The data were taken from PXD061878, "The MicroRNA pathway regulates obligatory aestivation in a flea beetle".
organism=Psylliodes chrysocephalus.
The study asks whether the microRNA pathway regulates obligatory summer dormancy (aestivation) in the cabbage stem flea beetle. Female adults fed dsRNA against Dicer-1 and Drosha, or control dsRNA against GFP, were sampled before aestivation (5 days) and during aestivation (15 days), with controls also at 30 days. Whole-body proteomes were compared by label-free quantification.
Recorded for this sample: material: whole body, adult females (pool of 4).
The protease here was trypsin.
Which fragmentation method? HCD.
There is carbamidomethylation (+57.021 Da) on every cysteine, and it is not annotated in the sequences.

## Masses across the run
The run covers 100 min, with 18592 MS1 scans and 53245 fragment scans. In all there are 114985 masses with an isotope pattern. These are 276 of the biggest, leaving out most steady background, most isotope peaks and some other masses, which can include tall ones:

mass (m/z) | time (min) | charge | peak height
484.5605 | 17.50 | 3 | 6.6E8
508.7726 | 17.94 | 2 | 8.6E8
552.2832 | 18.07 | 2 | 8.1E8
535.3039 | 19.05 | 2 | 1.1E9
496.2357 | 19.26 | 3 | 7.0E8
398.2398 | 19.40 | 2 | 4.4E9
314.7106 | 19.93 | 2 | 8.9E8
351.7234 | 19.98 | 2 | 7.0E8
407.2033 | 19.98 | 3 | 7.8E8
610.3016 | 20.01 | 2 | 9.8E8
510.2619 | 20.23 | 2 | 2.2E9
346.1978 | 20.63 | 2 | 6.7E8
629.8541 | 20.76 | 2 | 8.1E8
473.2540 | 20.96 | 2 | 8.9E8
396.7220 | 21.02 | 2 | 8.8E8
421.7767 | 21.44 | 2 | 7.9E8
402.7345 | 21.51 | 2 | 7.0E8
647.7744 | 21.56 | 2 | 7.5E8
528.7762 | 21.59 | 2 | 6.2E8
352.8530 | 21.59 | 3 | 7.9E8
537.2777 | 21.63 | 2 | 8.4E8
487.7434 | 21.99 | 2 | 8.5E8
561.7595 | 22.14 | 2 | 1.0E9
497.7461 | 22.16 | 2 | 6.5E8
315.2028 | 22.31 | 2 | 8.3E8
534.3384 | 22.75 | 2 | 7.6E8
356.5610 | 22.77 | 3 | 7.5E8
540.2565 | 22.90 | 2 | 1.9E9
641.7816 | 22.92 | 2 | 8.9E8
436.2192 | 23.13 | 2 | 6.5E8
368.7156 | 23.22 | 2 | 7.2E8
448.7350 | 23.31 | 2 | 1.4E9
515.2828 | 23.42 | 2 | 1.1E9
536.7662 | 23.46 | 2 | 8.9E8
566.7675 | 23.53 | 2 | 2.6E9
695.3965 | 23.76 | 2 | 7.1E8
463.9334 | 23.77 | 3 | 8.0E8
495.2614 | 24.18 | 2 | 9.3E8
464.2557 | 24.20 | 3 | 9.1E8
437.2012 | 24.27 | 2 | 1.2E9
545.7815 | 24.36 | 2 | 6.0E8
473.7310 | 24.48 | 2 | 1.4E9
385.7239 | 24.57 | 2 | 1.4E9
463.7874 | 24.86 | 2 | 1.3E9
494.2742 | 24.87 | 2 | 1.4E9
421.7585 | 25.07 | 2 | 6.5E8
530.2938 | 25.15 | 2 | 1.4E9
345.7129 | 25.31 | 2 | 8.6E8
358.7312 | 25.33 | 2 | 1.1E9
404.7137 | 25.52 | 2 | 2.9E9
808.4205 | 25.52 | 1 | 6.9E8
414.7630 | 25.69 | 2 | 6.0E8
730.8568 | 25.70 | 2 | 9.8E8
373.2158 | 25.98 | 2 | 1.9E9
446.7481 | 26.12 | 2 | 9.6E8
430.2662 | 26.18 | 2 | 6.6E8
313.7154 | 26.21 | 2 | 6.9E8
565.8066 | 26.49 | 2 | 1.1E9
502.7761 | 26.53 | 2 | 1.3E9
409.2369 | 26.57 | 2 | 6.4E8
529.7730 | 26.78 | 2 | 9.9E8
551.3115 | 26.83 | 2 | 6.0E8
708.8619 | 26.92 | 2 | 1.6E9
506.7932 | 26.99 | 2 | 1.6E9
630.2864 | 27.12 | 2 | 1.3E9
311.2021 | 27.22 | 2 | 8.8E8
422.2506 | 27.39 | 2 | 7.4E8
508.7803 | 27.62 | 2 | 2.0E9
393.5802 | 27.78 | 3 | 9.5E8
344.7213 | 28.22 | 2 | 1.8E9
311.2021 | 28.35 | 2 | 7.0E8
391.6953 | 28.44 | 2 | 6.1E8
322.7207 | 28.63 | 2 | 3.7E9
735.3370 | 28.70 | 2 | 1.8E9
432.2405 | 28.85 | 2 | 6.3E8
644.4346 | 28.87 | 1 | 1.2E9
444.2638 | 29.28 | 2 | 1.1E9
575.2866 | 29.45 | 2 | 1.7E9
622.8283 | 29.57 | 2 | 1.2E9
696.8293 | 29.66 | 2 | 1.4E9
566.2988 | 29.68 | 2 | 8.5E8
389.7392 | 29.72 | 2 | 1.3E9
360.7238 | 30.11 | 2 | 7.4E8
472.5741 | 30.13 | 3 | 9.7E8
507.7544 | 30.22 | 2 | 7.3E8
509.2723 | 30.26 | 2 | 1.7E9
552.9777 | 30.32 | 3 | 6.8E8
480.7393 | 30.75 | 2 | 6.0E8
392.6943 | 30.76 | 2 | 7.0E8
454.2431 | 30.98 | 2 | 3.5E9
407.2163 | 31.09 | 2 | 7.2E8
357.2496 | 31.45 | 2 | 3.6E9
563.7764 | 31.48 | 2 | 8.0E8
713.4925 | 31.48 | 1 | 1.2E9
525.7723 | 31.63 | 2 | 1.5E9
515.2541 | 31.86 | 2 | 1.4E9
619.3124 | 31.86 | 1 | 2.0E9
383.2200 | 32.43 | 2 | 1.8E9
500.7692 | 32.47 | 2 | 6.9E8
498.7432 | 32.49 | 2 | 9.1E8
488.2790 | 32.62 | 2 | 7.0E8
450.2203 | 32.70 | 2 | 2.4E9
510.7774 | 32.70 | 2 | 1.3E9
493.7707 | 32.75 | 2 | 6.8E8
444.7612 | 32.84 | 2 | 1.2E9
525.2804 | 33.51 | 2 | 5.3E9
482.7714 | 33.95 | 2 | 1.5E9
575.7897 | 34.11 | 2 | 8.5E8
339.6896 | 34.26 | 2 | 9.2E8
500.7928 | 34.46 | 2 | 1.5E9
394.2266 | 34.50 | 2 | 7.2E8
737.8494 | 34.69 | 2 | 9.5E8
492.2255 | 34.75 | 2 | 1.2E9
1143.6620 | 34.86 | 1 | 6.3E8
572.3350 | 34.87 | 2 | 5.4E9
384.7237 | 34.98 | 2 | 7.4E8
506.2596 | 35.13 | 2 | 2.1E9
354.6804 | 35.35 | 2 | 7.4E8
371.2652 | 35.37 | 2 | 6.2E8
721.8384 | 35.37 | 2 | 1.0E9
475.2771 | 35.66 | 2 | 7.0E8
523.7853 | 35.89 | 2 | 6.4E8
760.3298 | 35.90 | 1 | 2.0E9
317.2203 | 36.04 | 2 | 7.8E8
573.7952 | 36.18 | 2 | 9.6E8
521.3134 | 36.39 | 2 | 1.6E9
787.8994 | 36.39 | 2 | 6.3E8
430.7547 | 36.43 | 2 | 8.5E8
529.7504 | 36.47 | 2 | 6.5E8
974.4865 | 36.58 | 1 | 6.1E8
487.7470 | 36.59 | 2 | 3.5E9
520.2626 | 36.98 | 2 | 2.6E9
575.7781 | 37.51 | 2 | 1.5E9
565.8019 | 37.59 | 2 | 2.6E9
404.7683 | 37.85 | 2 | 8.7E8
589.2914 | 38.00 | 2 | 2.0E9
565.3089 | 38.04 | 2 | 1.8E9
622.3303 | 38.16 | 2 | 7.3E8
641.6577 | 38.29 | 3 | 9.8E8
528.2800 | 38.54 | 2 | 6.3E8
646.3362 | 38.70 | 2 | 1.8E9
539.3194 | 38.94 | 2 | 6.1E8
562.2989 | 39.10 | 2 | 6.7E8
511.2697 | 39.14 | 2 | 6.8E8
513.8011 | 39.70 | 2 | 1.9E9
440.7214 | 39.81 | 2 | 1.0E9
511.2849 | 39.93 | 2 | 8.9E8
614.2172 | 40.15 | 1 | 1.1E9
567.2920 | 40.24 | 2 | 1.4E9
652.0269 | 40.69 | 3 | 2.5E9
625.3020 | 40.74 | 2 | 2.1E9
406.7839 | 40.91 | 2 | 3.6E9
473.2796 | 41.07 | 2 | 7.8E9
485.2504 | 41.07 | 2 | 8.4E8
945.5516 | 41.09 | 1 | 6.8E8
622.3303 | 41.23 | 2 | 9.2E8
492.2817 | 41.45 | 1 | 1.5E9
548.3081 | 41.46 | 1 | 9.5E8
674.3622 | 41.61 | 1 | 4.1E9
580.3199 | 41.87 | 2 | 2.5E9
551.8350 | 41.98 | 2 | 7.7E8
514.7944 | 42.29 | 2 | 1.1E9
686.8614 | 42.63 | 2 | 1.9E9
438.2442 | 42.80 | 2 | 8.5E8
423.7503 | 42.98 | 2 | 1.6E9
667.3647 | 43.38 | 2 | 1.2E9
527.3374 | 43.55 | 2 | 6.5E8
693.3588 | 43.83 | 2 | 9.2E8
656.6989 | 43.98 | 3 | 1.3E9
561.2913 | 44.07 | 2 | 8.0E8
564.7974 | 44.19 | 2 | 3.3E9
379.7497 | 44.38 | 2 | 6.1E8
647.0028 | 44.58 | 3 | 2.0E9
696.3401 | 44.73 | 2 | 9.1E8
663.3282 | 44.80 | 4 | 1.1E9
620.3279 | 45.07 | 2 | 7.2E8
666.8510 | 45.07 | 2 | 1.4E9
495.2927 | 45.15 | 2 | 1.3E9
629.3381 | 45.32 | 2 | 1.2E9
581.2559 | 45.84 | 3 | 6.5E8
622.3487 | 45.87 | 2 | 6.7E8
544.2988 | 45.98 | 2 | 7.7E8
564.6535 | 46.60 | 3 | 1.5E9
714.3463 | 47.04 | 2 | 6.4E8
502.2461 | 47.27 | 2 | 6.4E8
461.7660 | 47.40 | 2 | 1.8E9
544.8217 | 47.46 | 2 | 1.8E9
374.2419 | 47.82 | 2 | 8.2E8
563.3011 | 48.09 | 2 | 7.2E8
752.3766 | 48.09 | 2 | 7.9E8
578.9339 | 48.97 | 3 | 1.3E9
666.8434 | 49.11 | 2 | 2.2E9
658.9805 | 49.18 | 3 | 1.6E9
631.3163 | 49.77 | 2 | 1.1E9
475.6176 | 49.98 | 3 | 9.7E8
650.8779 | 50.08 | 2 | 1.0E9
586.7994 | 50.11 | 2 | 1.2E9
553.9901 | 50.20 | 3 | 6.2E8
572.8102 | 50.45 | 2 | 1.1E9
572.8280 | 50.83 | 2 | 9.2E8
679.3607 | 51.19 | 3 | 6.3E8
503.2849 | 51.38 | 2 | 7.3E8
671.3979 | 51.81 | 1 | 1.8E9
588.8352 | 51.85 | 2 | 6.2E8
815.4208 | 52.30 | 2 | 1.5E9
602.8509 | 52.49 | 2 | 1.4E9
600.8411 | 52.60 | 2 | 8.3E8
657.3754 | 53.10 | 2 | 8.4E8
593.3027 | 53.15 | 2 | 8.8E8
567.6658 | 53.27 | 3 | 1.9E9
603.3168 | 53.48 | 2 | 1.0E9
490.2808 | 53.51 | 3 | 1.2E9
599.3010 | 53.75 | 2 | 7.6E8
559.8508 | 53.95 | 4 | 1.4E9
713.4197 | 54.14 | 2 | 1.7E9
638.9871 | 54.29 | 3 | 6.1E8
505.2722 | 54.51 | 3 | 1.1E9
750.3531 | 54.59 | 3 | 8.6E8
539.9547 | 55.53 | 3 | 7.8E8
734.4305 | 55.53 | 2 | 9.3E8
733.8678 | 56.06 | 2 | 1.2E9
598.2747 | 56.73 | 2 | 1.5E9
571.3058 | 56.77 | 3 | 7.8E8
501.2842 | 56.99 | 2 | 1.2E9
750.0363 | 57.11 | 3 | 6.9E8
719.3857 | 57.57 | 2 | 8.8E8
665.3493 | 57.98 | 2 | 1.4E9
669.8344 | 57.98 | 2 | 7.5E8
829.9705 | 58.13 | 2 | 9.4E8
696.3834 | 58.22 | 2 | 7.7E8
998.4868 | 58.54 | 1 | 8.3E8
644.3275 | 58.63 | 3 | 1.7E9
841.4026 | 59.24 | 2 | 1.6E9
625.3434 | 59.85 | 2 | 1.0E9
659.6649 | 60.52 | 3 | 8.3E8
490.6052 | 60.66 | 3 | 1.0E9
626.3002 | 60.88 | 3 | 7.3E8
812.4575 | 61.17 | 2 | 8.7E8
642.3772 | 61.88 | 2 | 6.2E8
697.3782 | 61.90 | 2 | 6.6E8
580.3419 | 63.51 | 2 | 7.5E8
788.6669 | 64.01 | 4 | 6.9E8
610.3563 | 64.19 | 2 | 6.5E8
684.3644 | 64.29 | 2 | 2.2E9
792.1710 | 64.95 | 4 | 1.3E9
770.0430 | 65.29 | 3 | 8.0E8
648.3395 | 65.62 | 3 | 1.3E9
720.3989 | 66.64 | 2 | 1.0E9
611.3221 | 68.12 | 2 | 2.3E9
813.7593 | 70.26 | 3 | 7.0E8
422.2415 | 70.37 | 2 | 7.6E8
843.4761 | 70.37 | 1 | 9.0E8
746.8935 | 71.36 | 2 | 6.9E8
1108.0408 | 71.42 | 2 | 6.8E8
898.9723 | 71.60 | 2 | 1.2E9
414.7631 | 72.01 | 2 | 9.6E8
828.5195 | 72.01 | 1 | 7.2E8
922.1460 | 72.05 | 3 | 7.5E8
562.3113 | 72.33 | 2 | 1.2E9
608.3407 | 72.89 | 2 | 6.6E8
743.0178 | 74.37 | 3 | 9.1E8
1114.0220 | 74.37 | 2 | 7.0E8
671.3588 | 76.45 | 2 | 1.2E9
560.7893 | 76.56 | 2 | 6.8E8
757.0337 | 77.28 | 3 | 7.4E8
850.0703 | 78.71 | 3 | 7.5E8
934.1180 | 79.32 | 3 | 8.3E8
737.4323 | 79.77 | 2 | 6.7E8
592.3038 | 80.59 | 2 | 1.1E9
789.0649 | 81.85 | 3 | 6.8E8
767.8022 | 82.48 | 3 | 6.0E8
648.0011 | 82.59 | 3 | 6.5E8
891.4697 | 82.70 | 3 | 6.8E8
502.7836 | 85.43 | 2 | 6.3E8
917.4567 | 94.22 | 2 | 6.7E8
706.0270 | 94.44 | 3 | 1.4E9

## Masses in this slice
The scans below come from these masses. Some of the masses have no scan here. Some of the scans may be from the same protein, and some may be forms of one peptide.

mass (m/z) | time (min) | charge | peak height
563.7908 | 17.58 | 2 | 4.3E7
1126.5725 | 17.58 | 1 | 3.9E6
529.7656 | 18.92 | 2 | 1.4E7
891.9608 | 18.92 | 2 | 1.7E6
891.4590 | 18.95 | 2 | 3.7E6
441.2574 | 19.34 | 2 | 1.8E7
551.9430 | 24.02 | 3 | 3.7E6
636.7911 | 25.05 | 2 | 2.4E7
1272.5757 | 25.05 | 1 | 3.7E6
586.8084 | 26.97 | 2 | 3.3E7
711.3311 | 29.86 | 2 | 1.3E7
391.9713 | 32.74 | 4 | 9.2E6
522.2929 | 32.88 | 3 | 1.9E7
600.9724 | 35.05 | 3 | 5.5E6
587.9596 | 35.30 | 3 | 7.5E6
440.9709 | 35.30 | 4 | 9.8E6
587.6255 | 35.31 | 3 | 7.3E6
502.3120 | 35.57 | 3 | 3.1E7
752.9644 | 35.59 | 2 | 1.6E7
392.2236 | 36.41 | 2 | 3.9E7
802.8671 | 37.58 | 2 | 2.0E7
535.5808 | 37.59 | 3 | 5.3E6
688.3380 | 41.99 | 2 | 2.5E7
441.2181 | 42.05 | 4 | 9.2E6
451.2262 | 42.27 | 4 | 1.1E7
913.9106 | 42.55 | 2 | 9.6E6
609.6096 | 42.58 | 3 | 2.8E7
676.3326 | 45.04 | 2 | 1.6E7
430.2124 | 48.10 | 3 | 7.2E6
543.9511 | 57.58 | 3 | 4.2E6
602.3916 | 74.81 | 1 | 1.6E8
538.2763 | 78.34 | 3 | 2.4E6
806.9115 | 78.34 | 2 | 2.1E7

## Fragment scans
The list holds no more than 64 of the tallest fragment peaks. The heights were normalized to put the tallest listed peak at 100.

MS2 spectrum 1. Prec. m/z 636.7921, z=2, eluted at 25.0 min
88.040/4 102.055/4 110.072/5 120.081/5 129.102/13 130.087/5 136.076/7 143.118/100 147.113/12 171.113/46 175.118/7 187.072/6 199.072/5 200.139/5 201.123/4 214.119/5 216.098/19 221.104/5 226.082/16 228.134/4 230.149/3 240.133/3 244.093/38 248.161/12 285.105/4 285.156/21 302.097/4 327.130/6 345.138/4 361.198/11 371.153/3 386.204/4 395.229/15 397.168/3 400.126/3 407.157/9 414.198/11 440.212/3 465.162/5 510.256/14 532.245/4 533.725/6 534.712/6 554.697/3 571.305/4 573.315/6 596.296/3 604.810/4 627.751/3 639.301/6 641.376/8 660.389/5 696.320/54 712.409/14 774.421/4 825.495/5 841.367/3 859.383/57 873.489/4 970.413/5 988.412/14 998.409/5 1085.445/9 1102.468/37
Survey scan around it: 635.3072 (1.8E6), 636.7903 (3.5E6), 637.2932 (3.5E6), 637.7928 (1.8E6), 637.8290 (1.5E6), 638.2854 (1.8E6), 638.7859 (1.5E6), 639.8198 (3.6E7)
Best hit: AVNEYGEDFTK (prob. 0.99)
Source protein: Titin (PSYICH_LOCUS13344, A0A9P0D1M7)
What each peak is: 88.040 -> imm(D); 102.055 -> imm(E); 120.081 -> imm(F); 129.102 -> y1-H2O; 130.087 -> y1-NH3; 136.076 -> imm(Y); 143.118 -> a2; 147.113 -> y1; 171.113 -> b2; 187.072 -> internal-GE; 214.119 -> internal-VN; 216.098 -> internal-NE-CO; 226.082 -> internal-NE-H2O; 230.149 -> y2-H2O; 244.093 -> internal-NE; 248.161 -> y2; 285.156 -> b3; 302.097 -> internal-GED; 386.204 -> a4; 395.229 -> y3; 397.168 -> b4-NH3; 407.157 -> internal-NEY; 414.198 -> b4; 465.162 -> internal-YGED; 510.256 -> y4; 639.301 -> y5; 696.320 -> y6; 841.367 -> y7-H2O; 859.383 -> y7; 970.413 -> y8-H2O; 1085.445 -> y9-NH3; 1102.468 -> y9

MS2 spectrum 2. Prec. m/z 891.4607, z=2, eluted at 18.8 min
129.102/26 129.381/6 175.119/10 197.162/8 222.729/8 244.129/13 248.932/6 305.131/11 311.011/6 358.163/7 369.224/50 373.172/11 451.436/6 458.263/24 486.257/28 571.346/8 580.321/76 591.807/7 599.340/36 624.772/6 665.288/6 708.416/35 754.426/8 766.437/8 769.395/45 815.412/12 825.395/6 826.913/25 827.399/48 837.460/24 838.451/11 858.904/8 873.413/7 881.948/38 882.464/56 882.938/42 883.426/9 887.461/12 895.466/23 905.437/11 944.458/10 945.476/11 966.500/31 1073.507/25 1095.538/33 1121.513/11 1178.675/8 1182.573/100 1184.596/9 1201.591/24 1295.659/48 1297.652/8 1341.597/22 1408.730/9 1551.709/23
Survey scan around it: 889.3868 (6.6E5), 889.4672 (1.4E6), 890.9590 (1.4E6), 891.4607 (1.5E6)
Best hit: KDEILSEEEKPNPPR picked at isotope +1 (prob. 0.99)
Source protein: Titin (PSYICH_LOCUS13344, A0A9P0D1M7)
What each peak is: 175.119 -> y1; 244.129 -> b2; 358.163 -> internal-DEI; 369.224 -> y3; 373.172 -> b3; 458.263 -> a4; 486.257 -> b4; 571.346 -> a5; 580.321 -> y5; 599.340 -> b5; 708.416 -> y6; 769.395 -> y13^2; 815.412 -> b7; 826.913 -> y14^2; 837.460 -> y7; 881.948 -> precursor-H2O^2; 944.458 -> b8; 966.500 -> y8; 1073.507 -> b9; 1095.538 -> y9; 1182.573 -> y10; 1201.591 -> b10; 1295.659 -> y11; 1408.730 -> y12

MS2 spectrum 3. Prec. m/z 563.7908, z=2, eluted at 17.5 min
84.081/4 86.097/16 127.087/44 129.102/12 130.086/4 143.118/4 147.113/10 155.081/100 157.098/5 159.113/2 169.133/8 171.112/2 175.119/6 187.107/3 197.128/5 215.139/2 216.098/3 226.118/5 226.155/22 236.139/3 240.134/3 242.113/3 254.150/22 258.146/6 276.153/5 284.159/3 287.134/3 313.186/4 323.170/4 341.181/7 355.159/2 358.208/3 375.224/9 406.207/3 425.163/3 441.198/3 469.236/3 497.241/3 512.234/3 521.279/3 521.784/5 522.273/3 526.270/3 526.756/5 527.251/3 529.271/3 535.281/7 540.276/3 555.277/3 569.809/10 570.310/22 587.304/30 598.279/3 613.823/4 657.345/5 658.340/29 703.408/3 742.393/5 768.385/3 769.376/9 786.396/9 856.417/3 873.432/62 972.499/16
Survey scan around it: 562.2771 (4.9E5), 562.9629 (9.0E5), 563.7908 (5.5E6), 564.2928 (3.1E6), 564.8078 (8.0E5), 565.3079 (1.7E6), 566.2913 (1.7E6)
Best hit: GPVSQAPDVEK (prob. 0.99)
Source protein: Titin (PSYICH_LOCUS13344, A0A9P0D1M7)
What each peak is: 84.081 -> imm(K-NH3); 127.087 -> a2; 129.102 -> y1-H2O; 130.086 -> y1-NH3; 147.113 -> y1; 155.081 -> b2; 159.113 -> internal-VS-CO; 169.133 -> internal-PV-CO; 187.107 -> internal-VS; 197.128 -> internal-PV; 216.098 -> internal-SQ; 226.155 -> a3; 236.139 -> b3-H2O; 254.150 -> b3; 258.146 -> y2-H2O; 276.153 -> y2; 284.159 -> internal-PVS; 287.134 -> internal-SQA; 313.186 -> a4; 323.170 -> b4-H2O; 341.181 -> b4; 375.224 -> y3; 441.198 -> internal-PDVE; 469.236 -> b5; 526.270 -> y10-H2O^2; 535.281 -> y10^2; 540.276 -> b6; 555.277 -> precursor-NH3^2; 587.304 -> y5; 658.340 -> y6; 768.385 -> y7-H2O; 769.376 -> y7-NH3; 786.396 -> y7; 873.432 -> y8; 972.499 -> y9

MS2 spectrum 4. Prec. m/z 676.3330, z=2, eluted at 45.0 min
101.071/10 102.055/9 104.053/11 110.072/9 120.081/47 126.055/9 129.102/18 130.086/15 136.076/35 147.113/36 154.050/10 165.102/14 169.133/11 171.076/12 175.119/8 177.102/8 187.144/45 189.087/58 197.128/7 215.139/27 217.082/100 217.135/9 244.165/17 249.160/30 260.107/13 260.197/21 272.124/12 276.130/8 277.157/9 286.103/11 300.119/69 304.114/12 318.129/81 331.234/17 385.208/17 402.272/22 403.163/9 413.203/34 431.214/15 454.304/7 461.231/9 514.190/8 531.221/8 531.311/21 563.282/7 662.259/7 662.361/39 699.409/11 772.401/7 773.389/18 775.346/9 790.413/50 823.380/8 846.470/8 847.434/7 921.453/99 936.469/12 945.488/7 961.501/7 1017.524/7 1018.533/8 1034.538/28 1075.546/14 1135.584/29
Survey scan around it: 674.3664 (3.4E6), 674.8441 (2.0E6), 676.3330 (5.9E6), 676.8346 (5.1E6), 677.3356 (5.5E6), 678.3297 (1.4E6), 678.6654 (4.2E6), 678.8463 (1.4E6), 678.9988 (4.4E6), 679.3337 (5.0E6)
Best hit: SETLMQMEAAIK (prob. 0.99)
Source protein: Titin (PSYICH_LOCUS13344, A0A9P0D1M7)
What each peak is: 101.071 -> imm(Q); 102.055 -> imm(E); 104.053 -> imm(M); 129.102 -> y1-H2O; 130.086 -> y1-NH3; 147.113 -> y1; 187.144 -> internal-TL-CO; 189.087 -> a2; 197.128 -> internal-TL-H2O; 215.139 -> internal-TL; 217.082 -> b2; 260.107 -> internal-MQ; 260.197 -> y2; 272.124 -> internal-EAA; 300.119 -> b3-H2O; 318.129 -> b3; 331.234 -> y3; 385.208 -> internal-EAAI; 402.272 -> y4; 403.163 -> internal-MEAA; 413.203 -> b4-H2O; 431.214 -> b4; 461.231 -> y8^2; 531.311 -> y5; 772.401 -> y7-H2O; 773.389 -> y7-NH3; 790.413 -> y7; 921.453 -> y8; 1034.538 -> y9; 1135.584 -> y10
Probable second peptide in the scan: YLNDFSASPLPK (2+, m/z 676.35): 244.165 -> y2; 277.157 -> b2; 454.304 -> y4; 699.409 -> y7; 846.470 -> y8; 961.501 -> y9; 1075.546 -> y10

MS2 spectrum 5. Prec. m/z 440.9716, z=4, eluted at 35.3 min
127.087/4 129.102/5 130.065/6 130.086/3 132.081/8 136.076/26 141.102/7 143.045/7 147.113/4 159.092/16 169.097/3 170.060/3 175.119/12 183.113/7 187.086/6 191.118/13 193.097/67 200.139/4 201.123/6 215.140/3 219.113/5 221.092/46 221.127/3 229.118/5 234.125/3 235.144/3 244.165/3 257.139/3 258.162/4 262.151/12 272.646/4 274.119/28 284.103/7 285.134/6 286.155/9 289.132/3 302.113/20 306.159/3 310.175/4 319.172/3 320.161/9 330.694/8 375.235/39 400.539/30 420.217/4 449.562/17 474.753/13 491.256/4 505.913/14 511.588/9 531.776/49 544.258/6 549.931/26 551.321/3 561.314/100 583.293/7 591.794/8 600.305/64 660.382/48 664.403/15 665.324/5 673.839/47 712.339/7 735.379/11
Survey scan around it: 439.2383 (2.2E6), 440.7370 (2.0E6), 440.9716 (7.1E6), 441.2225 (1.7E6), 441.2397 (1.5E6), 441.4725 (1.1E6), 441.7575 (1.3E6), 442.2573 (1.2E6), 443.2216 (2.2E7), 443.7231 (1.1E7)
Best hit: IDWFHNGRPFATGSR (prob. 0.99)
Source protein: Titin (PSYICH_LOCUS13344, A0A9P0D1M7)
What each peak is: 159.092 -> imm(W); 175.119 -> y1; 201.123 -> a2; 229.118 -> b2; 262.151 -> y2; 319.172 -> y3; 400.539 -> y11^3; 420.217 -> y4; 449.562 -> y12^3; 474.753 -> y9^2; 491.256 -> y5; 511.588 -> y13^3; 531.776 -> y10^2; 544.258 -> b4-H2O; 549.931 -> y14^3; 591.794 -> y11-NH3^2; 600.305 -> y11^2; 665.324 -> y12-NH3^2; 673.839 -> y12^2; 735.379 -> y7
Probable second peptide in the scan: GYVWLSR (2+, m/z 440.74): 221.092 -> b2; 320.161 -> b3; 375.235 -> y3; 561.314 -> y4; 660.382 -> y5

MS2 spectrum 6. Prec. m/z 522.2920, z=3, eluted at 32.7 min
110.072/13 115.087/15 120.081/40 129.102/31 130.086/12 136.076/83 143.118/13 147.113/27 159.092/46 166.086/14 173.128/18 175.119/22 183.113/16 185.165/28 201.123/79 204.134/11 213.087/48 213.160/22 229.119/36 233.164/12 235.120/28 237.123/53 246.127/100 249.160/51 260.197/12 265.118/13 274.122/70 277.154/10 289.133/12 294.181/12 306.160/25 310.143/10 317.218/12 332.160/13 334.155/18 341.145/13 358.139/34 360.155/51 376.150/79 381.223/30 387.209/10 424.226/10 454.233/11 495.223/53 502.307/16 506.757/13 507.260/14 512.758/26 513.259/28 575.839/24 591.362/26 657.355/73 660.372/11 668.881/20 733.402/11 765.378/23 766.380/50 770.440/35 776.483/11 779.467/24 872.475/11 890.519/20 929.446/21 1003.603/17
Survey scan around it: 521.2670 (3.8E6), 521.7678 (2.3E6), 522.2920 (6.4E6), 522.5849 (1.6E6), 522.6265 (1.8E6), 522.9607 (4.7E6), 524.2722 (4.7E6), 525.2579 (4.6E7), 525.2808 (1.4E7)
Best hit: VEWFLNGKPLPHK (prob. 0.99)
Source protein: Titin (PSYICH_LOCUS13344, A0A9P0D1M7)
What each peak is: 110.072 -> imm(H); 120.081 -> imm(F); 129.102 -> y1-H2O; 130.086 -> y1-NH3; 147.113 -> y1; 159.092 -> imm(W); 201.123 -> a2; 229.119 -> b2; 381.223 -> y3; 502.307 -> y9^2; 575.839 -> y10^2; 591.362 -> y5; 660.372 -> y11-NH3^2; 668.881 -> y11^2; 733.402 -> y12^2; 776.483 -> y7; 890.519 -> y8; 1003.603 -> y9

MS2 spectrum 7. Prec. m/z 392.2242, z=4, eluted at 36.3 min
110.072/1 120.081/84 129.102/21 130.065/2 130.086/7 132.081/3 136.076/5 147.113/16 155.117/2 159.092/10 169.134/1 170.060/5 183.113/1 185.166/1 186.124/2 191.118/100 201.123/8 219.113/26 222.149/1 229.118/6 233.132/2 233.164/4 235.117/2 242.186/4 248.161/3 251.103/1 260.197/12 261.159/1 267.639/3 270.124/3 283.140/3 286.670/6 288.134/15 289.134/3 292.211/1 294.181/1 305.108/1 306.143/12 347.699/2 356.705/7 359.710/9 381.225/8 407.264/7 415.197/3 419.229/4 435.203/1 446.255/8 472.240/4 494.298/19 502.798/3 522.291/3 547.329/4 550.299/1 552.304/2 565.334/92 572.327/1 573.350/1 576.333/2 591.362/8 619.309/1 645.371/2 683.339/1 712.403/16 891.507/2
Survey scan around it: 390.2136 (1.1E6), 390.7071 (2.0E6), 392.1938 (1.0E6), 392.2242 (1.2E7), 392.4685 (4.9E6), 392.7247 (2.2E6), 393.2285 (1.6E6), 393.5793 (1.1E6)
Best hit: VEWFLN(+0.98)GKPLPHK (prob. 0.35)
Source protein: Titin (PSYICH_LOCUS13344, A0A9P0D1M7), if the peptide is right
What each peak is: 110.072 -> imm(H); 120.081 -> imm(F); 129.102 -> y1-H2O; 130.086 -> y1-NH3; 147.113 -> y1; 159.092 -> imm(W); 186.124 -> internal-GK; 191.118 -> y3^2; 201.123 -> a2; 229.118 -> b2; 233.164 -> internal-FL-CO; 235.117 -> internal-PH; 261.159 -> internal-FL; 381.225 -> y3; 415.197 -> b3; 446.255 -> y8^2; 502.798 -> y9^2; 576.333 -> y10^2; 591.362 -> y5; 891.507 -> y8

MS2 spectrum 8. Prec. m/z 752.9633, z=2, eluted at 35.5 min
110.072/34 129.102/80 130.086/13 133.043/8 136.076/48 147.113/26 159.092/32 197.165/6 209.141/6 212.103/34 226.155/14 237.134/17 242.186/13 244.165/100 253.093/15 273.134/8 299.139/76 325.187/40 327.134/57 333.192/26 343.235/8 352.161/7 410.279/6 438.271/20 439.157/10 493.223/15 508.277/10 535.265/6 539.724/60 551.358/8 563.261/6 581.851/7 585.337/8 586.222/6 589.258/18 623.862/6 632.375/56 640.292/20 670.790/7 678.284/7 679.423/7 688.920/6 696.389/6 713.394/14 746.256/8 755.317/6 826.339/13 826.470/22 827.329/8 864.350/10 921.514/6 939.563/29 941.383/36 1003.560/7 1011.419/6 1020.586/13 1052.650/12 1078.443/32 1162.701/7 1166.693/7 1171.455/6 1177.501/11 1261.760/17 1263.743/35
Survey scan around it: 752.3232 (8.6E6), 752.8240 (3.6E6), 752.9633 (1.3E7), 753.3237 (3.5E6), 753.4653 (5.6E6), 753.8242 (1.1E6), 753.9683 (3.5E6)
Best hit: KLPNIILQNQVPK (prob. 0.99)
Source protein: Titin (PSYICH_LOCUS13344, A0A9P0D1M7)
What each peak is: 129.102 -> y1-H2O; 130.086 -> y1-NH3; 147.113 -> y1; 226.155 -> y2-H2O; 242.186 -> b2; 244.165 -> y2; 325.187 -> internal-LPN; 343.235 -> y3; 438.271 -> internal-LPNI; 551.358 -> internal-PNIIL; 581.851 -> b10^2; 585.337 -> y5; 623.862 -> y11-NH3^2; 632.375 -> y11^2; 688.920 -> y12^2; 713.394 -> y6; 939.563 -> y8; 1052.650 -> y9; 1162.701 -> b10; 1166.693 -> y10; 1261.760 -> b11; 1263.743 -> y11

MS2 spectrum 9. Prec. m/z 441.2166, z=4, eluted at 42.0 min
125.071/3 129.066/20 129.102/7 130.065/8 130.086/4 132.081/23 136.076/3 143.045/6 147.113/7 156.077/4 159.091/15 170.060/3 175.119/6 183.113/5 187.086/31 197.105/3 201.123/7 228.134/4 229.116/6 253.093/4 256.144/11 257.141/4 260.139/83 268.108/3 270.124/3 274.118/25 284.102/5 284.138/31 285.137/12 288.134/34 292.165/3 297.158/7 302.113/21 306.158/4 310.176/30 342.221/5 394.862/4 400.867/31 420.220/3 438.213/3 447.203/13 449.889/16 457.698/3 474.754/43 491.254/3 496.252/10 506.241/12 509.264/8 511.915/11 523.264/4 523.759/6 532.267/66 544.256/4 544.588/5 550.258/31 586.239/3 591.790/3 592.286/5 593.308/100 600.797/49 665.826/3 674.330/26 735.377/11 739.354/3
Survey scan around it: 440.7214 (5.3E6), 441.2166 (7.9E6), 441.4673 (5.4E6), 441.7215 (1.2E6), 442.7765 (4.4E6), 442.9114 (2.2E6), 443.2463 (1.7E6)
Compared with scan 5, the neutral mass is about 0.98 Da heavier. Recurring here: that scan's b2, y1, y4, y5, y7 and y9^2. Shifted by that mass, divided by the ion's charge: that scan's y10^2 to 532.267, y11^2 to 600.797, y11^3 to 400.867, y12^2 to 674.330, y12^3 to 449.889.
Best hit: IDWFHN(+0.98)GRPFATGSR (prob. 0.99)
Source protein: Titin (PSYICH_LOCUS13344, A0A9P0D1M7)
What each peak is: 159.091 -> imm(W); 175.119 -> y1; 201.123 -> a2; 229.116 -> b2; 400.867 -> y11^3; 420.220 -> y4; 449.889 -> y12^3; 474.754 -> y9^2; 491.254 -> y5; 511.915 -> y13^3; 523.264 -> y10-H2O^2; 523.759 -> y10-NH3^2; 532.267 -> y10^2; 544.256 -> b4-H2O; 550.258 -> y14^3; 586.239 -> internal-DWFH; 591.790 -> y11-H2O^2; 592.286 -> y11-NH3^2; 600.797 -> y11^2; 674.330 -> y12^2; 735.377 -> y7

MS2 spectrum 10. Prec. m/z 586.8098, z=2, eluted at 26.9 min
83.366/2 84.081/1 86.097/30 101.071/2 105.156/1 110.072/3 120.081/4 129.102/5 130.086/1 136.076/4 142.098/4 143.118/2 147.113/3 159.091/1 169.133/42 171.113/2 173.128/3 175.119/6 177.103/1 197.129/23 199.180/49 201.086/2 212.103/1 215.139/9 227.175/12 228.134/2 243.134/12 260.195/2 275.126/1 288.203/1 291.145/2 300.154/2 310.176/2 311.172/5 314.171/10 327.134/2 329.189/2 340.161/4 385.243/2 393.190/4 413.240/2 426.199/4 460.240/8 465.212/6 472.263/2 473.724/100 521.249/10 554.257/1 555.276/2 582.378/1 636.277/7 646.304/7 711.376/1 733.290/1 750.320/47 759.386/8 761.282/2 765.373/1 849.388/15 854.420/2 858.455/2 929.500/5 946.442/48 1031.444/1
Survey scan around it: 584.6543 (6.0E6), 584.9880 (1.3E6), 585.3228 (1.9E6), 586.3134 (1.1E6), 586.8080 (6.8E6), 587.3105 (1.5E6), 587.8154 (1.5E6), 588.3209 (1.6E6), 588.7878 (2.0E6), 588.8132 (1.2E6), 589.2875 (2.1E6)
Best hit: LIPVNDQSMR (prob. 0.99)
Source protein: Titin (PSYICH_LOCUS13344, A0A9P0D1M7)
What each peak is: 86.097 -> imm(L/I); 101.071 -> imm(Q); 169.133 -> internal-PV-CO; 175.119 -> y1; 197.129 -> internal-PV; 199.180 -> a2; 227.175 -> b2; 311.172 -> internal-PVN; 393.190 -> y3; 426.199 -> internal-PVND; 465.212 -> y8-NH3^2; 473.724 -> y8^2; 521.249 -> y4; 554.257 -> internal-PVNDQ; 636.277 -> y5; 733.290 -> y6-NH3; 750.320 -> y6; 849.388 -> y7; 946.442 -> y8

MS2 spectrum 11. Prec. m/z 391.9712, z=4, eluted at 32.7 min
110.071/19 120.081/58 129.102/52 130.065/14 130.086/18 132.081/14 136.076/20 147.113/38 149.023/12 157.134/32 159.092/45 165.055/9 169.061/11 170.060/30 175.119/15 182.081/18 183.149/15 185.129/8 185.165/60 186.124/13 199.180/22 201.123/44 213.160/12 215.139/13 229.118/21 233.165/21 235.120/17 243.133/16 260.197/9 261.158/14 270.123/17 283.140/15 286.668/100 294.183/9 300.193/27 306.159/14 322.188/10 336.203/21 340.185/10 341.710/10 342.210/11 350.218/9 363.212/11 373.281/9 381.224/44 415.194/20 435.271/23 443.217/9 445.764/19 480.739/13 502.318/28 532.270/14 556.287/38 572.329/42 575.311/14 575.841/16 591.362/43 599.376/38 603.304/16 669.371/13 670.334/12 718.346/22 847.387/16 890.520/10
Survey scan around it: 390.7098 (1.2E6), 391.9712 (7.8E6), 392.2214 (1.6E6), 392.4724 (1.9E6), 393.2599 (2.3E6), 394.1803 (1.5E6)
The same neutral mass as scan 6, in a different charge state and at about the same time. Recurring here: that scan's b2, y1, y3, y5, y8 and y10^2.
Best hit: VEWFLNGKPLPHK (prob. 0.99)
Source protein: Titin (PSYICH_LOCUS13344, A0A9P0D1M7)
What each peak is: 110.071 -> imm(H); 120.081 -> imm(F); 129.102 -> y1-H2O; 130.086 -> y1-NH3; 147.113 -> y1; 159.092 -> imm(W); 201.123 -> a2; 229.118 -> b2; 363.212 -> y3-H2O; 381.224 -> y3; 415.194 -> b3; 445.764 -> y8^2; 575.841 -> y10^2; 591.362 -> y5; 890.520 -> y8

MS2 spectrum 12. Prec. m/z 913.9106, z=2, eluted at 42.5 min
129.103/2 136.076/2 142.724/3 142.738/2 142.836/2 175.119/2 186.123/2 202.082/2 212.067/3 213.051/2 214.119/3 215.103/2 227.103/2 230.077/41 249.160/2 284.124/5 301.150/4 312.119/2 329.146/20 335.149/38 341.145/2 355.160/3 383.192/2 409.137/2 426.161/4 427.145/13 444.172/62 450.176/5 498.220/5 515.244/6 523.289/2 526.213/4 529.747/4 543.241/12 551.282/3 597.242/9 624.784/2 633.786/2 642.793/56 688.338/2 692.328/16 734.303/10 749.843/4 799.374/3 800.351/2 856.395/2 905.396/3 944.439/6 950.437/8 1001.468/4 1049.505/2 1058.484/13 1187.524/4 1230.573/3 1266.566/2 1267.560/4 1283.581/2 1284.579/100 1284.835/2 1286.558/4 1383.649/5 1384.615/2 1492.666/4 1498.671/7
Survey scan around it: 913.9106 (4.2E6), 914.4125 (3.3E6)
Best hit: DNVDVPEGGPIHFDCR (prob. 0.99)
Source protein: Titin (PSYICH_LOCUS13344, A0A9P0D1M7)
What each peak is: 175.119 -> y1; 186.123 -> internal-NV-CO; 202.082 -> a2; 212.067 -> b2-H2O; 213.051 -> b2-NH3; 214.119 -> internal-NV; 215.103 -> internal-VD; 227.103 -> internal-PE; 230.077 -> b2; 284.124 -> internal-PEG; 301.150 -> a3; 312.119 -> b3-NH3; 329.146 -> b3; 335.149 -> y2; 341.145 -> internal-PEGG; 383.192 -> internal-VPEG; 426.161 -> b4-H2O; 427.145 -> b4-NH3; 444.172 -> b4; 450.176 -> y3; 515.244 -> a5; 526.213 -> b5-NH3; 529.747 -> y9^2; 543.241 -> b5; 551.282 -> internal-PEGGPI; 597.242 -> y4; 633.786 -> y11-H2O^2; 642.793 -> y11^2; 692.328 -> y12^2; 734.303 -> y5; 749.843 -> y13^2; 799.374 -> y14^2; 856.395 -> y15^2; 905.396 -> precursor-NH3^2; 944.439 -> y7; 1001.468 -> y8; 1058.484 -> y9; 1187.524 -> y10; 1230.573 -> b12; 1266.566 -> y11-H2O; 1267.560 -> y11-NH3; 1284.579 -> y11; 1383.649 -> y12; 1492.666 -> b14; 1498.671 -> y13

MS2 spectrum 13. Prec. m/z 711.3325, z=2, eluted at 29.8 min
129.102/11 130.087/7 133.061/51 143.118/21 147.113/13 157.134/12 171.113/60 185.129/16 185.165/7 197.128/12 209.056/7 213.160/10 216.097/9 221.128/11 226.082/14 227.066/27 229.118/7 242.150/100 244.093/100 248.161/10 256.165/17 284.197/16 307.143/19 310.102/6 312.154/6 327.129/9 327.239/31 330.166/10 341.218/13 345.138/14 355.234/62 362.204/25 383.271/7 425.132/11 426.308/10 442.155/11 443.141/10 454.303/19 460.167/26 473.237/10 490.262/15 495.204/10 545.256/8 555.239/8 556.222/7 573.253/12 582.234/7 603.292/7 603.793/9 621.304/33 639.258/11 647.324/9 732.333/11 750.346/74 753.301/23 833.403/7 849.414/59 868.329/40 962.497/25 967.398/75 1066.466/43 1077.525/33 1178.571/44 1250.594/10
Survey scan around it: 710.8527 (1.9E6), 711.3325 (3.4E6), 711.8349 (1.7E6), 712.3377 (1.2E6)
Best hit: DQTDLVEMQNTK (prob. 0.99)
Source protein: Titin (PSYICH_LOCUS13344, A0A9P0D1M7)
What each peak is: 129.102 -> y1-H2O; 130.087 -> y1-NH3; 147.113 -> y1; 185.165 -> internal-LV-CO; 213.160 -> internal-LV; 216.097 -> a2; 226.082 -> b2-H2O; 227.066 -> b2-NH3; 229.118 -> internal-DL; 244.093 -> b2; 248.161 -> y2; 312.154 -> internal-TDL-H2O; 327.129 -> b3-H2O; 330.166 -> internal-TDL; 345.138 -> b3; 362.204 -> y3; 442.155 -> b4-H2O; 443.141 -> b4-NH3; 460.167 -> b4; 473.237 -> y4-NH3; 490.262 -> y4; 545.256 -> a5; 555.239 -> b5-H2O; 556.222 -> b5-NH3; 573.253 -> b5; 603.292 -> y5-H2O; 621.304 -> y5; 732.333 -> y6-H2O; 750.346 -> y6; 849.414 -> y7; 962.497 -> y8; 1077.525 -> y9; 1178.571 -> y10

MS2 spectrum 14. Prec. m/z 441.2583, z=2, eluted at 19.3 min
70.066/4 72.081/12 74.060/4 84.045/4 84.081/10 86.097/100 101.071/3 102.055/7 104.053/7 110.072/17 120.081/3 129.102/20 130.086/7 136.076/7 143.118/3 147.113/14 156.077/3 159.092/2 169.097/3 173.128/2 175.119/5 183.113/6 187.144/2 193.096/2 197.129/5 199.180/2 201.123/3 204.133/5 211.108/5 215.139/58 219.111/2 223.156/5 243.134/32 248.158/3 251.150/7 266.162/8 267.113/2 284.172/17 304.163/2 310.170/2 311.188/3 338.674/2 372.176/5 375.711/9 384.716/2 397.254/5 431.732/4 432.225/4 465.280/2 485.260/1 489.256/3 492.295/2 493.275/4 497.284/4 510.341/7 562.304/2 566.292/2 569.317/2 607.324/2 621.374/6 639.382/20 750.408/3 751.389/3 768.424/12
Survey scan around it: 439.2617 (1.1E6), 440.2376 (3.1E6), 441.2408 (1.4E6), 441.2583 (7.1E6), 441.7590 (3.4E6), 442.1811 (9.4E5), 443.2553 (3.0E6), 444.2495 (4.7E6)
Best hit: LEELLHK (prob. 0.99)
Source protein: Titin (PSYICH_LOCUS13344, A0A9P0D1M7)
What each peak is: 84.045 -> imm(E-H2O); 84.081 -> imm(K-NH3); 86.097 -> imm(L/I); 102.055 -> imm(E); 110.072 -> imm(H); 129.102 -> y1-H2O; 130.086 -> y1-NH3; 147.113 -> y1; 215.139 -> a2; 223.156 -> internal-LH-CO; 243.134 -> b2; 251.150 -> internal-LH; 266.162 -> y2-H2O; 284.172 -> y2; 311.188 -> y5-H2O^2; 372.176 -> b3; 375.711 -> y6-H2O^2; 384.716 -> y6^2; 397.254 -> y3; 485.260 -> b4; 493.275 -> internal-ELLH; 510.341 -> y4; 621.374 -> y5-H2O; 639.382 -> y5; 750.408 -> y6-H2O; 768.424 -> y6

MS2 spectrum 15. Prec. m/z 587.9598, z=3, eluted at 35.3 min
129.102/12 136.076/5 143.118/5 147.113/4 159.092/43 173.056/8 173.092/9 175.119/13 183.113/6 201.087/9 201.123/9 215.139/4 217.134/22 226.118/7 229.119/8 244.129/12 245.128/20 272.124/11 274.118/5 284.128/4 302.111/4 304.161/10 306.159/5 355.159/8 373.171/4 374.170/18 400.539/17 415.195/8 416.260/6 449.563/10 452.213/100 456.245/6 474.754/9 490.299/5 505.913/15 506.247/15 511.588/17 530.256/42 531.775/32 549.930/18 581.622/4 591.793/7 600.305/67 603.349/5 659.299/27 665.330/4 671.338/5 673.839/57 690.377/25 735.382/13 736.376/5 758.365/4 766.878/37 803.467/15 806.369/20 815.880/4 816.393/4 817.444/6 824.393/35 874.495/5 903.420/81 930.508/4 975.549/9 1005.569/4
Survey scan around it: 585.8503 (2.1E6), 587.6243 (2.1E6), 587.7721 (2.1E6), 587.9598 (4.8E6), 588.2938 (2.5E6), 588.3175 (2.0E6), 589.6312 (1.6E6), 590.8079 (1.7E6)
Best hit: IDWFHNGRPFATGSR picked at isotope +1 (prob. 0.99)
Source protein: Titin (PSYICH_LOCUS13344, A0A9P0D1M7)
What each peak is: 159.092 -> imm(W); 175.119 -> y1; 201.123 -> a2; 229.119 -> b2; 415.195 -> b3; 449.563 -> y12^3; 474.754 -> y9^2; 511.588 -> y13^3; 531.775 -> y10^2; 549.930 -> y14^3; 581.622 -> precursor-H2O^3; 591.793 -> y11-NH3^2; 600.305 -> y11^2; 665.330 -> y12-NH3^2; 673.839 -> y12^2; 735.382 -> y7; 758.365 -> y13-NH3^2; 766.878 -> y13^2; 815.880 -> y14-NH3^2; 824.393 -> y14^2

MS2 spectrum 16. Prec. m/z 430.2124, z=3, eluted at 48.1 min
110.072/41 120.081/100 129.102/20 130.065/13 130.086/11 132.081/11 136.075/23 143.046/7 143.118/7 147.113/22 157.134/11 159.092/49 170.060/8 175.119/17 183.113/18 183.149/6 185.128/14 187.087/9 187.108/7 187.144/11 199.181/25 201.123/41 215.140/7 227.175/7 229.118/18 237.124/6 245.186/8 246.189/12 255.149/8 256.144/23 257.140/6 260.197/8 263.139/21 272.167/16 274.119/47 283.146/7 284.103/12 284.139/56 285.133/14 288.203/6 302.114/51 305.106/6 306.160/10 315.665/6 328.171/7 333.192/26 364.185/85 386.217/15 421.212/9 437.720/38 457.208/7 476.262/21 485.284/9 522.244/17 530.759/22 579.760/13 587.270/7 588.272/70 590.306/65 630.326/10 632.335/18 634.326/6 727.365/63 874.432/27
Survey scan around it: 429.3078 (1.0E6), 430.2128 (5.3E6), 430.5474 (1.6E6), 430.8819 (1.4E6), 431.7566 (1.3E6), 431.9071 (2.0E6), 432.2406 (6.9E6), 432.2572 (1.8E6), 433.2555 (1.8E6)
Compared with scan 5, the neutral mass is about 472.24 Da lighter. Recurring here: scan 5's b2. Moved by the same mass, divided by the ion's charge: that scan's y7 to 263.139 (y2 here), y11^2 to 364.185 (y6^2 here), y12^2 to 437.720 (y7^2 here).
Best hit: IDWFHNGRPF (prob. 0.99)
Source protein: Titin (PSYICH_LOCUS13344, A0A9P0D1M7)
What each peak is: 110.072 -> imm(H); 120.081 -> imm(F); 159.092 -> imm(W); 201.123 -> a2; 229.118 -> b2; 257.140 -> internal-FH-CO; 263.139 -> y2; 274.119 -> internal-DW-CO; 285.133 -> internal-FH; 302.114 -> internal-DW; 328.171 -> internal-NGR; 364.185 -> y6^2; 437.720 -> y7^2; 476.262 -> y4; 522.244 -> y8-NH3^2; 530.759 -> y8^2; 579.760 -> y9-NH3^2; 588.272 -> y9^2; 590.306 -> y5; 727.365 -> y6; 874.432 -> y7

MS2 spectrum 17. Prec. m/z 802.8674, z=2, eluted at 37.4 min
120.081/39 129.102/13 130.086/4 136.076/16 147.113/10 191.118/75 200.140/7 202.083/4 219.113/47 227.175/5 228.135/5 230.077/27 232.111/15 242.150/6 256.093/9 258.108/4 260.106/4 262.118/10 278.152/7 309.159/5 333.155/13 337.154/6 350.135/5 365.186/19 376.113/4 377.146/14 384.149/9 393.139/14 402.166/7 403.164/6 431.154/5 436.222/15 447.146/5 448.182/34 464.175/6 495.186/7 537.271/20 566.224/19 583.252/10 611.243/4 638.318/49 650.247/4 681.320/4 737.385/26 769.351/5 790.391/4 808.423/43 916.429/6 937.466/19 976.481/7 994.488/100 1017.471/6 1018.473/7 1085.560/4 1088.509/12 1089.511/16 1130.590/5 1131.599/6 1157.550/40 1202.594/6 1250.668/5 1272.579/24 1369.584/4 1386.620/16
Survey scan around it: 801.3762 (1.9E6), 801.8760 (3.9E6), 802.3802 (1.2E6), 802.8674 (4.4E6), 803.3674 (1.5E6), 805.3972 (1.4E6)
Best hit: AFNDYGEAVTTASMK (prob. 0.99)
Source protein: Titin (PSYICH_LOCUS13344, A0A9P0D1M7)
What each peak is: 120.081 -> imm(F); 129.102 -> y1-H2O; 130.086 -> y1-NH3; 136.076 -> imm(Y); 147.113 -> y1; 191.118 -> a2; 202.083 -> internal-ND-CO; 219.113 -> b2; 230.077 -> internal-ND; 258.108 -> internal-GEA; 262.118 -> internal-FN; 278.152 -> y2; 333.155 -> b3; 350.135 -> internal-YGE; 365.186 -> y3; 377.146 -> internal-FND; 393.139 -> internal-NDY; 431.154 -> b4-NH3; 436.222 -> y4; 448.182 -> b4; 537.271 -> y5; 583.252 -> a5; 611.243 -> b5; 638.318 -> y6; 737.385 -> y7; 808.423 -> y8; 937.466 -> y9; 976.481 -> y10-H2O; 994.488 -> y10; 1157.550 -> y11; 1272.579 -> y12; 1369.584 -> y13-NH3; 1386.620 -> y13

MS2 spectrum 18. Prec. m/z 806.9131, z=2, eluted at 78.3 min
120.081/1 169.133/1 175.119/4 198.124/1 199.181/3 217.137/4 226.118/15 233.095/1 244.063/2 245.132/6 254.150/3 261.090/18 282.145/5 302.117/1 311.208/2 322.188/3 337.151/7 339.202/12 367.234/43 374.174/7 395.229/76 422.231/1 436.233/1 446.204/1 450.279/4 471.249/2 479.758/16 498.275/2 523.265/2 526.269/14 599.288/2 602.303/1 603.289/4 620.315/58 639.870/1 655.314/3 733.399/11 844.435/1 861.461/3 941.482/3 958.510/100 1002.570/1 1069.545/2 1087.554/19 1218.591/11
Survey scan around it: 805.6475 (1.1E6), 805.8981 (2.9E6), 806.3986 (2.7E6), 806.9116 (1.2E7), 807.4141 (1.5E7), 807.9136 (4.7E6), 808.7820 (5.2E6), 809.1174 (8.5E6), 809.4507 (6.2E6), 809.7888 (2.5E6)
Best hit: (-17.03)-QGIIMEPQLPSNFR (prob. 0.99)
Source protein: Titin (PSYICH_LOCUS13344, A0A9P0D1M7)
What each peak is: 120.081 -> imm(F); 175.119 -> y1; 198.124 -> internal-PQ-CO; 217.137 -> internal-IM-CO; 226.118 -> internal-PQ; 233.095 -> internal-ME-CO; 245.132 -> internal-IM; 254.150 -> a3; 261.090 -> internal-ME; 282.145 -> b3; 322.188 -> y2; 339.202 -> internal-PQL; 367.234 -> a4; 374.174 -> internal-IME; 395.229 -> b4; 422.231 -> y7-H2O^2; 436.233 -> y3; 446.204 -> internal-PSNF; 471.249 -> y8-NH3^2; 479.758 -> y8^2; 498.275 -> a5; 523.265 -> y4; 526.269 -> b5; 602.303 -> y5-H2O; 603.289 -> y5-NH3; 620.315 -> y5; 655.314 -> b6; 733.399 -> y6; 844.435 -> y7-NH3; 861.461 -> y7; 941.482 -> y8-NH3; 958.510 -> y8; 1069.545 -> y9-H2O; 1087.554 -> y9; 1218.591 -> y10

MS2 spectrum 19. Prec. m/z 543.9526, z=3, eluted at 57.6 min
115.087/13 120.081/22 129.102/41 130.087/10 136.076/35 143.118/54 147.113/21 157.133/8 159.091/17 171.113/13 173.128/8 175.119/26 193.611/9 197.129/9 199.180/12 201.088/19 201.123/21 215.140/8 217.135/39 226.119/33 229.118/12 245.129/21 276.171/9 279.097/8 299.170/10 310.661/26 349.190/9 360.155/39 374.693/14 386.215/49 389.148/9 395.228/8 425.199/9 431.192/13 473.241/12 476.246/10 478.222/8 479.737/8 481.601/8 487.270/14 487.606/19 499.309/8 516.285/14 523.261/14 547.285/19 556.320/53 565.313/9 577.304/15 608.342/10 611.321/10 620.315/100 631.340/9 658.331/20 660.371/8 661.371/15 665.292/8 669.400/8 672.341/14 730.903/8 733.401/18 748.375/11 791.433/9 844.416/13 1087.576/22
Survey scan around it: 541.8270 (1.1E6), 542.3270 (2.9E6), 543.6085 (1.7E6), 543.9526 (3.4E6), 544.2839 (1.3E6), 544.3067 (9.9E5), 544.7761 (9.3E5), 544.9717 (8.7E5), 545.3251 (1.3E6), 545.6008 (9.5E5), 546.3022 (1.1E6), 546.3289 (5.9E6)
Relative to scan 18, this peptide measures about 17.02 Da heavier. Shared peaks include that scan's y1, y4, y5 and y6. Moved by the same mass: scan 18's b3 to 299.170, b6 to 672.341.
Best hit: QGIIMEPQLPSNFR (prob. 0.90)
Source protein: Titin (PSYICH_LOCUS13344, A0A9P0D1M7)
What each peak is: 120.081 -> imm(F); 175.119 -> y1; 299.170 -> b3; 310.661 -> y5^2; 395.228 -> b4-NH3; 523.261 -> y4; 620.315 -> y5; 672.341 -> b6; 733.401 -> y6

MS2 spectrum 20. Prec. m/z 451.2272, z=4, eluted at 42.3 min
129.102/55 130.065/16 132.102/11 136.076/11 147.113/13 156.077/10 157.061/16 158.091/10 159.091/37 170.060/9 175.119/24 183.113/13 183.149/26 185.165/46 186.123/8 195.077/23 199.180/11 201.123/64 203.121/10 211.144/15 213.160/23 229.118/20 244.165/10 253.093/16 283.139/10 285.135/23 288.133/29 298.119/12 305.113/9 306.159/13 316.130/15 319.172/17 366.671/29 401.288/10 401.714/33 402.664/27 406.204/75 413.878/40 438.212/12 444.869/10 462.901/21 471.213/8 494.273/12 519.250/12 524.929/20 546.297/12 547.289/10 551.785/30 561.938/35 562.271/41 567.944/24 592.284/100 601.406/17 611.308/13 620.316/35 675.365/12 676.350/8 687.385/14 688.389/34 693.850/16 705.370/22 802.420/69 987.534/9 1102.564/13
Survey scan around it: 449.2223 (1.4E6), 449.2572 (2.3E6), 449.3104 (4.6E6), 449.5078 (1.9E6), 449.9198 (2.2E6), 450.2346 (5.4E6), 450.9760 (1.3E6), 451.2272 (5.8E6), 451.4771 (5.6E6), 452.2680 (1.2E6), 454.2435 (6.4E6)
Best hit: VEWFHN(+0.98)GKPLWSGSR picked at isotope +1 (prob. 0.90)
Source protein: Titin (PSYICH_LOCUS13344, A0A9P0D1M7)
What each peak is: 158.091 -> y1-NH3; 159.091 -> imm(W); 175.119 -> y1; 183.149 -> internal-PL-CO; 186.123 -> internal-GK; 201.123 -> a2; 211.144 -> internal-PL; 229.118 -> b2; 253.093 -> internal-HN(+0.98); 285.135 -> internal-FH; 288.133 -> y5-NH3^2; 298.119 -> internal-EW-H2O; 316.130 -> internal-EW; 319.172 -> y3; 401.714 -> y7^2; 406.204 -> y4; 413.878 -> y11^3; 438.212 -> internal-HN(+0.98)GK; 462.901 -> y12^3; 471.213 -> internal-WFH; 494.273 -> y9^2; 524.929 -> y13^3; 551.785 -> y10^2; 562.271 -> b4; 567.944 -> y14^3; 592.284 -> y5; 611.308 -> y11-H2O^2; 620.316 -> y11^2; 693.850 -> y12^2; 705.370 -> y6; 802.420 -> y7; 987.534 -> y9; 1102.564 -> y10

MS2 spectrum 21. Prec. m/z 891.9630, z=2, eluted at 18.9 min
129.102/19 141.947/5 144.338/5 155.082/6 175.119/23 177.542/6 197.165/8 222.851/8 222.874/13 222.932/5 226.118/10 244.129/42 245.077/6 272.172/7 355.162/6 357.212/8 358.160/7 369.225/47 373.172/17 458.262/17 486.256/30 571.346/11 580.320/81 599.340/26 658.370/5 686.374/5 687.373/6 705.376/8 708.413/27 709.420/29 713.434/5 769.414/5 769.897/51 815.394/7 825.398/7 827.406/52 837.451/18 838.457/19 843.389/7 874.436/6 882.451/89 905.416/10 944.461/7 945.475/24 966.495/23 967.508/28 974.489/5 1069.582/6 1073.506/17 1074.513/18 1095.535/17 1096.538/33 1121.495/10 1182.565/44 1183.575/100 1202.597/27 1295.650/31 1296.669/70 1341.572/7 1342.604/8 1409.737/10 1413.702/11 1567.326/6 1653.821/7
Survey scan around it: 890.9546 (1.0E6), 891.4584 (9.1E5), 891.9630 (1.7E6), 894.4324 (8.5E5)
Best hit: KDEILSEEEKPNPPR picked at isotope +2 (prob. 0.99)
Source protein: Titin (PSYICH_LOCUS13344, A0A9P0D1M7)
What each peak is: 175.119 -> y1; 226.118 -> b2-H2O; 244.129 -> b2; 245.077 -> internal-DE; 272.172 -> y2; 355.162 -> b3-H2O; 358.160 -> internal-DEI; 369.225 -> y3; 373.172 -> b3; 458.262 -> a4; 486.256 -> b4; 571.346 -> a5; 580.320 -> y5; 599.340 -> b5; 686.374 -> b6; 687.373 -> b6 M+1; 708.413 -> y6; 709.420 -> y6 M+1; 837.451 -> y7; 838.457 -> y7 M+1; 882.451 -> precursor-NH3^2; 944.461 -> b8; 966.495 -> y8; 1073.506 -> b9; 1074.513 -> b9 M+1; 1095.535 -> y9; 1096.538 -> y9 M+1; 1182.565 -> y10; 1183.575 -> b10-H2O; 1295.650 -> y11

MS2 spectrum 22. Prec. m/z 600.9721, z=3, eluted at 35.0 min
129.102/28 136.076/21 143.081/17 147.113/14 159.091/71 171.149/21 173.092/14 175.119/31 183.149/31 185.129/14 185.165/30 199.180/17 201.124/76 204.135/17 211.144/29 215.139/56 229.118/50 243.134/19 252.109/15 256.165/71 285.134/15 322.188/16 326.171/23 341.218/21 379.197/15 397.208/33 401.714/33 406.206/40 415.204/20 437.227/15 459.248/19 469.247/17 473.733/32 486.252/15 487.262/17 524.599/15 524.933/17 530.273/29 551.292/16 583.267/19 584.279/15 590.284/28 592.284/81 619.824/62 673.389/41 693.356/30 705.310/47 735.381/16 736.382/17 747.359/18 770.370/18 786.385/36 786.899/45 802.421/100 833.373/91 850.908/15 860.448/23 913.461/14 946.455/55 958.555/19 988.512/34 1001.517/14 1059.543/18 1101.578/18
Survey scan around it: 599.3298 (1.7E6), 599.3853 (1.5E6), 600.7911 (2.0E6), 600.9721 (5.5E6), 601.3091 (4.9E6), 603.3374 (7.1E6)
Best hit: VEWFHNGKPLWSGSR picked at isotope +1 (prob. 0.99)
Source protein: Titin (PSYICH_LOCUS13344, A0A9P0D1M7)
What each peak is: 159.091 -> imm(W); 175.119 -> y1; 201.124 -> a2; 229.118 -> b2; 401.714 -> y7^2; 406.206 -> y4; 437.227 -> internal-HNGK; 524.599 -> y13^3; 524.933 -> y13^3 M+1; 551.292 -> y10^2; 592.284 -> y5; 619.824 -> y11^2; 693.356 -> y12^2; 802.421 -> y7; 1101.578 -> y10

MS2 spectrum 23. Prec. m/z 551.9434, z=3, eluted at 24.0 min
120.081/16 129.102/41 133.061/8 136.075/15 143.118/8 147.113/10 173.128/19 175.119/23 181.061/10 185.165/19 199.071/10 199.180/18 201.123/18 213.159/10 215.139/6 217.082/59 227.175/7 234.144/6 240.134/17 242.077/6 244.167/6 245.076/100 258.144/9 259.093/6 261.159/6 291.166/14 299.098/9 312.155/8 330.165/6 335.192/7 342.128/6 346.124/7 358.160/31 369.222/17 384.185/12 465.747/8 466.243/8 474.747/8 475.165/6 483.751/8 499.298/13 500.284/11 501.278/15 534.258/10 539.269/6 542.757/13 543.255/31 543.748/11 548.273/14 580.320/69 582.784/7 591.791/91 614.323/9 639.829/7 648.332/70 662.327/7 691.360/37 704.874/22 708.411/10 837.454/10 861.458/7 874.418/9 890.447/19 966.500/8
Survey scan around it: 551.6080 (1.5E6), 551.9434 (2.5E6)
Best hit: DEILSEEEKPNPPR picked at isotope +1 (prob. 0.99)
Source protein: Titin (PSYICH_LOCUS13344, A0A9P0D1M7)
What each peak is: 173.128 -> internal-LS-CO; 175.119 -> y1; 199.180 -> internal-IL-CO; 201.123 -> internal-LS; 217.082 -> a2; 227.175 -> internal-IL; 240.134 -> internal-EK-H2O; 245.076 -> b2; 258.144 -> internal-EK; 259.093 -> internal-EE; 330.165 -> a3; 346.124 -> internal-SEE; 358.160 -> b3; 369.222 -> y3; 466.243 -> y4-NH3; 474.747 -> y8-H2O^2; 475.165 -> internal-SEEE; 483.751 -> y8^2; 539.269 -> y9-H2O^2; 548.273 -> y9^2; 580.320 -> y5; 582.784 -> y10-H2O^2; 591.791 -> y10^2; 648.332 -> y11^2; 704.874 -> y12^2; 708.411 -> y6; 837.454 -> y7; 966.500 -> y8

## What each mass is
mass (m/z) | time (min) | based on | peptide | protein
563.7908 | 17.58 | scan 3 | GPVSQAPDVEK | Titin (A0A9P0D1M7)
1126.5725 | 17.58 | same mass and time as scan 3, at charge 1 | GPVSQAPDVEK | Titin (A0A9P0D1M7)
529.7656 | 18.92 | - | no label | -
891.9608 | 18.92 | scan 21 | KDEILSEEEKPNPPR picked at isotope +2 | Titin (A0A9P0D1M7)
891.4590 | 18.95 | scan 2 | KDEILSEEEKPNPPR picked at isotope +1 | Titin (A0A9P0D1M7)
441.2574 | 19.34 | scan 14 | LEELLHK | Titin (A0A9P0D1M7)
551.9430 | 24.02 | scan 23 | DEILSEEEKPNPPR picked at isotope +1 | Titin (A0A9P0D1M7)
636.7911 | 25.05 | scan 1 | AVNEYGEDFTK | Titin (A0A9P0D1M7)
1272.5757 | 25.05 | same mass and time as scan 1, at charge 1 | AVNEYGEDFTK | Titin (A0A9P0D1M7)
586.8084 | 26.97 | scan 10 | LIPVNDQSMR | Titin (A0A9P0D1M7)
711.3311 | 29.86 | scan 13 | DQTDLVEMQNTK | Titin (A0A9P0D1M7)
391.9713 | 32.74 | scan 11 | VEWFLNGKPLPHK | Titin (A0A9P0D1M7)
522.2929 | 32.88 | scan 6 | VEWFLNGKPLPHK | Titin (A0A9P0D1M7)
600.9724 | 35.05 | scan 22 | VEWFHNGKPLWSGSR picked at isotope +1 | Titin (A0A9P0D1M7)
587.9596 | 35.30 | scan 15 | IDWFHNGRPFATGSR picked at isotope +1 | Titin (A0A9P0D1M7)
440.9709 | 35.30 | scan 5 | IDWFHNGRPFATGSR | Titin (A0A9P0D1M7)
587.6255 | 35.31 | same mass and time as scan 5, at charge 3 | IDWFHNGRPFATGSR | Titin (A0A9P0D1M7)
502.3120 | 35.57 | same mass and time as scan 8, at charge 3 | KLPNIILQNQVPK | Titin (A0A9P0D1M7)
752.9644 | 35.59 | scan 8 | KLPNIILQNQVPK | Titin (A0A9P0D1M7)
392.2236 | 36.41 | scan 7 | VEWFLN(+0.98)GKPLPHK (only a guess) | Titin (A0A9P0D1M7), if the peptide is right
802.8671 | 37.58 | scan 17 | AFNDYGEAVTTASMK | Titin (A0A9P0D1M7)
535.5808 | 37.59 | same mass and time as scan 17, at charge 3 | AFNDYGEAVTTASMK | Titin (A0A9P0D1M7)
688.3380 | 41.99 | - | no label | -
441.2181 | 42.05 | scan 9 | IDWFHN(+0.98)GRPFATGSR | Titin (A0A9P0D1M7)
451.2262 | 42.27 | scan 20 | VEWFHN(+0.98)GKPLWSGSR picked at isotope +1 | Titin (A0A9P0D1M7)
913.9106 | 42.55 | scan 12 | DNVDVPEGGPIHFDCR | Titin (A0A9P0D1M7)
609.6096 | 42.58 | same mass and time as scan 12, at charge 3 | DNVDVPEGGPIHFDCR | Titin (A0A9P0D1M7)
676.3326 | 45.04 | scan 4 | SETLMQMEAAIK | Titin (A0A9P0D1M7)
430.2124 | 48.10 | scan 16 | IDWFHNGRPF | Titin (A0A9P0D1M7)
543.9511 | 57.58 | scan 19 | QGIIMEPQLPSNFR | Titin (A0A9P0D1M7)
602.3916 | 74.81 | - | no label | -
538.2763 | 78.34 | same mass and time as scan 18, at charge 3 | (-17.03)-QGIIMEPQLPSNFR | Titin (A0A9P0D1M7)
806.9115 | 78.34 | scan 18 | (-17.03)-QGIIMEPQLPSNFR | Titin (A0A9P0D1M7)

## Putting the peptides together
- Scans 1, 2, 3, 4, 5, 6, 8, 9, 10, 11, 12, 13, 14, 15, 16, 17, 18, 19, 20, 21, 22 and 23: 16 peptides of Titin (PSYICH_LOCUS13344, A0A9P0D1M7). These scans cover residues 3459-3473, 3543-3567, 3615-3628, 3637-3658, 3665-3680, 3691-3705, 3776-3786, 3867-3877, 3884-3896, 3901-3912, 3942-3953 and 3968-3980 of its 4818 residues. Scan 7 may belong here too.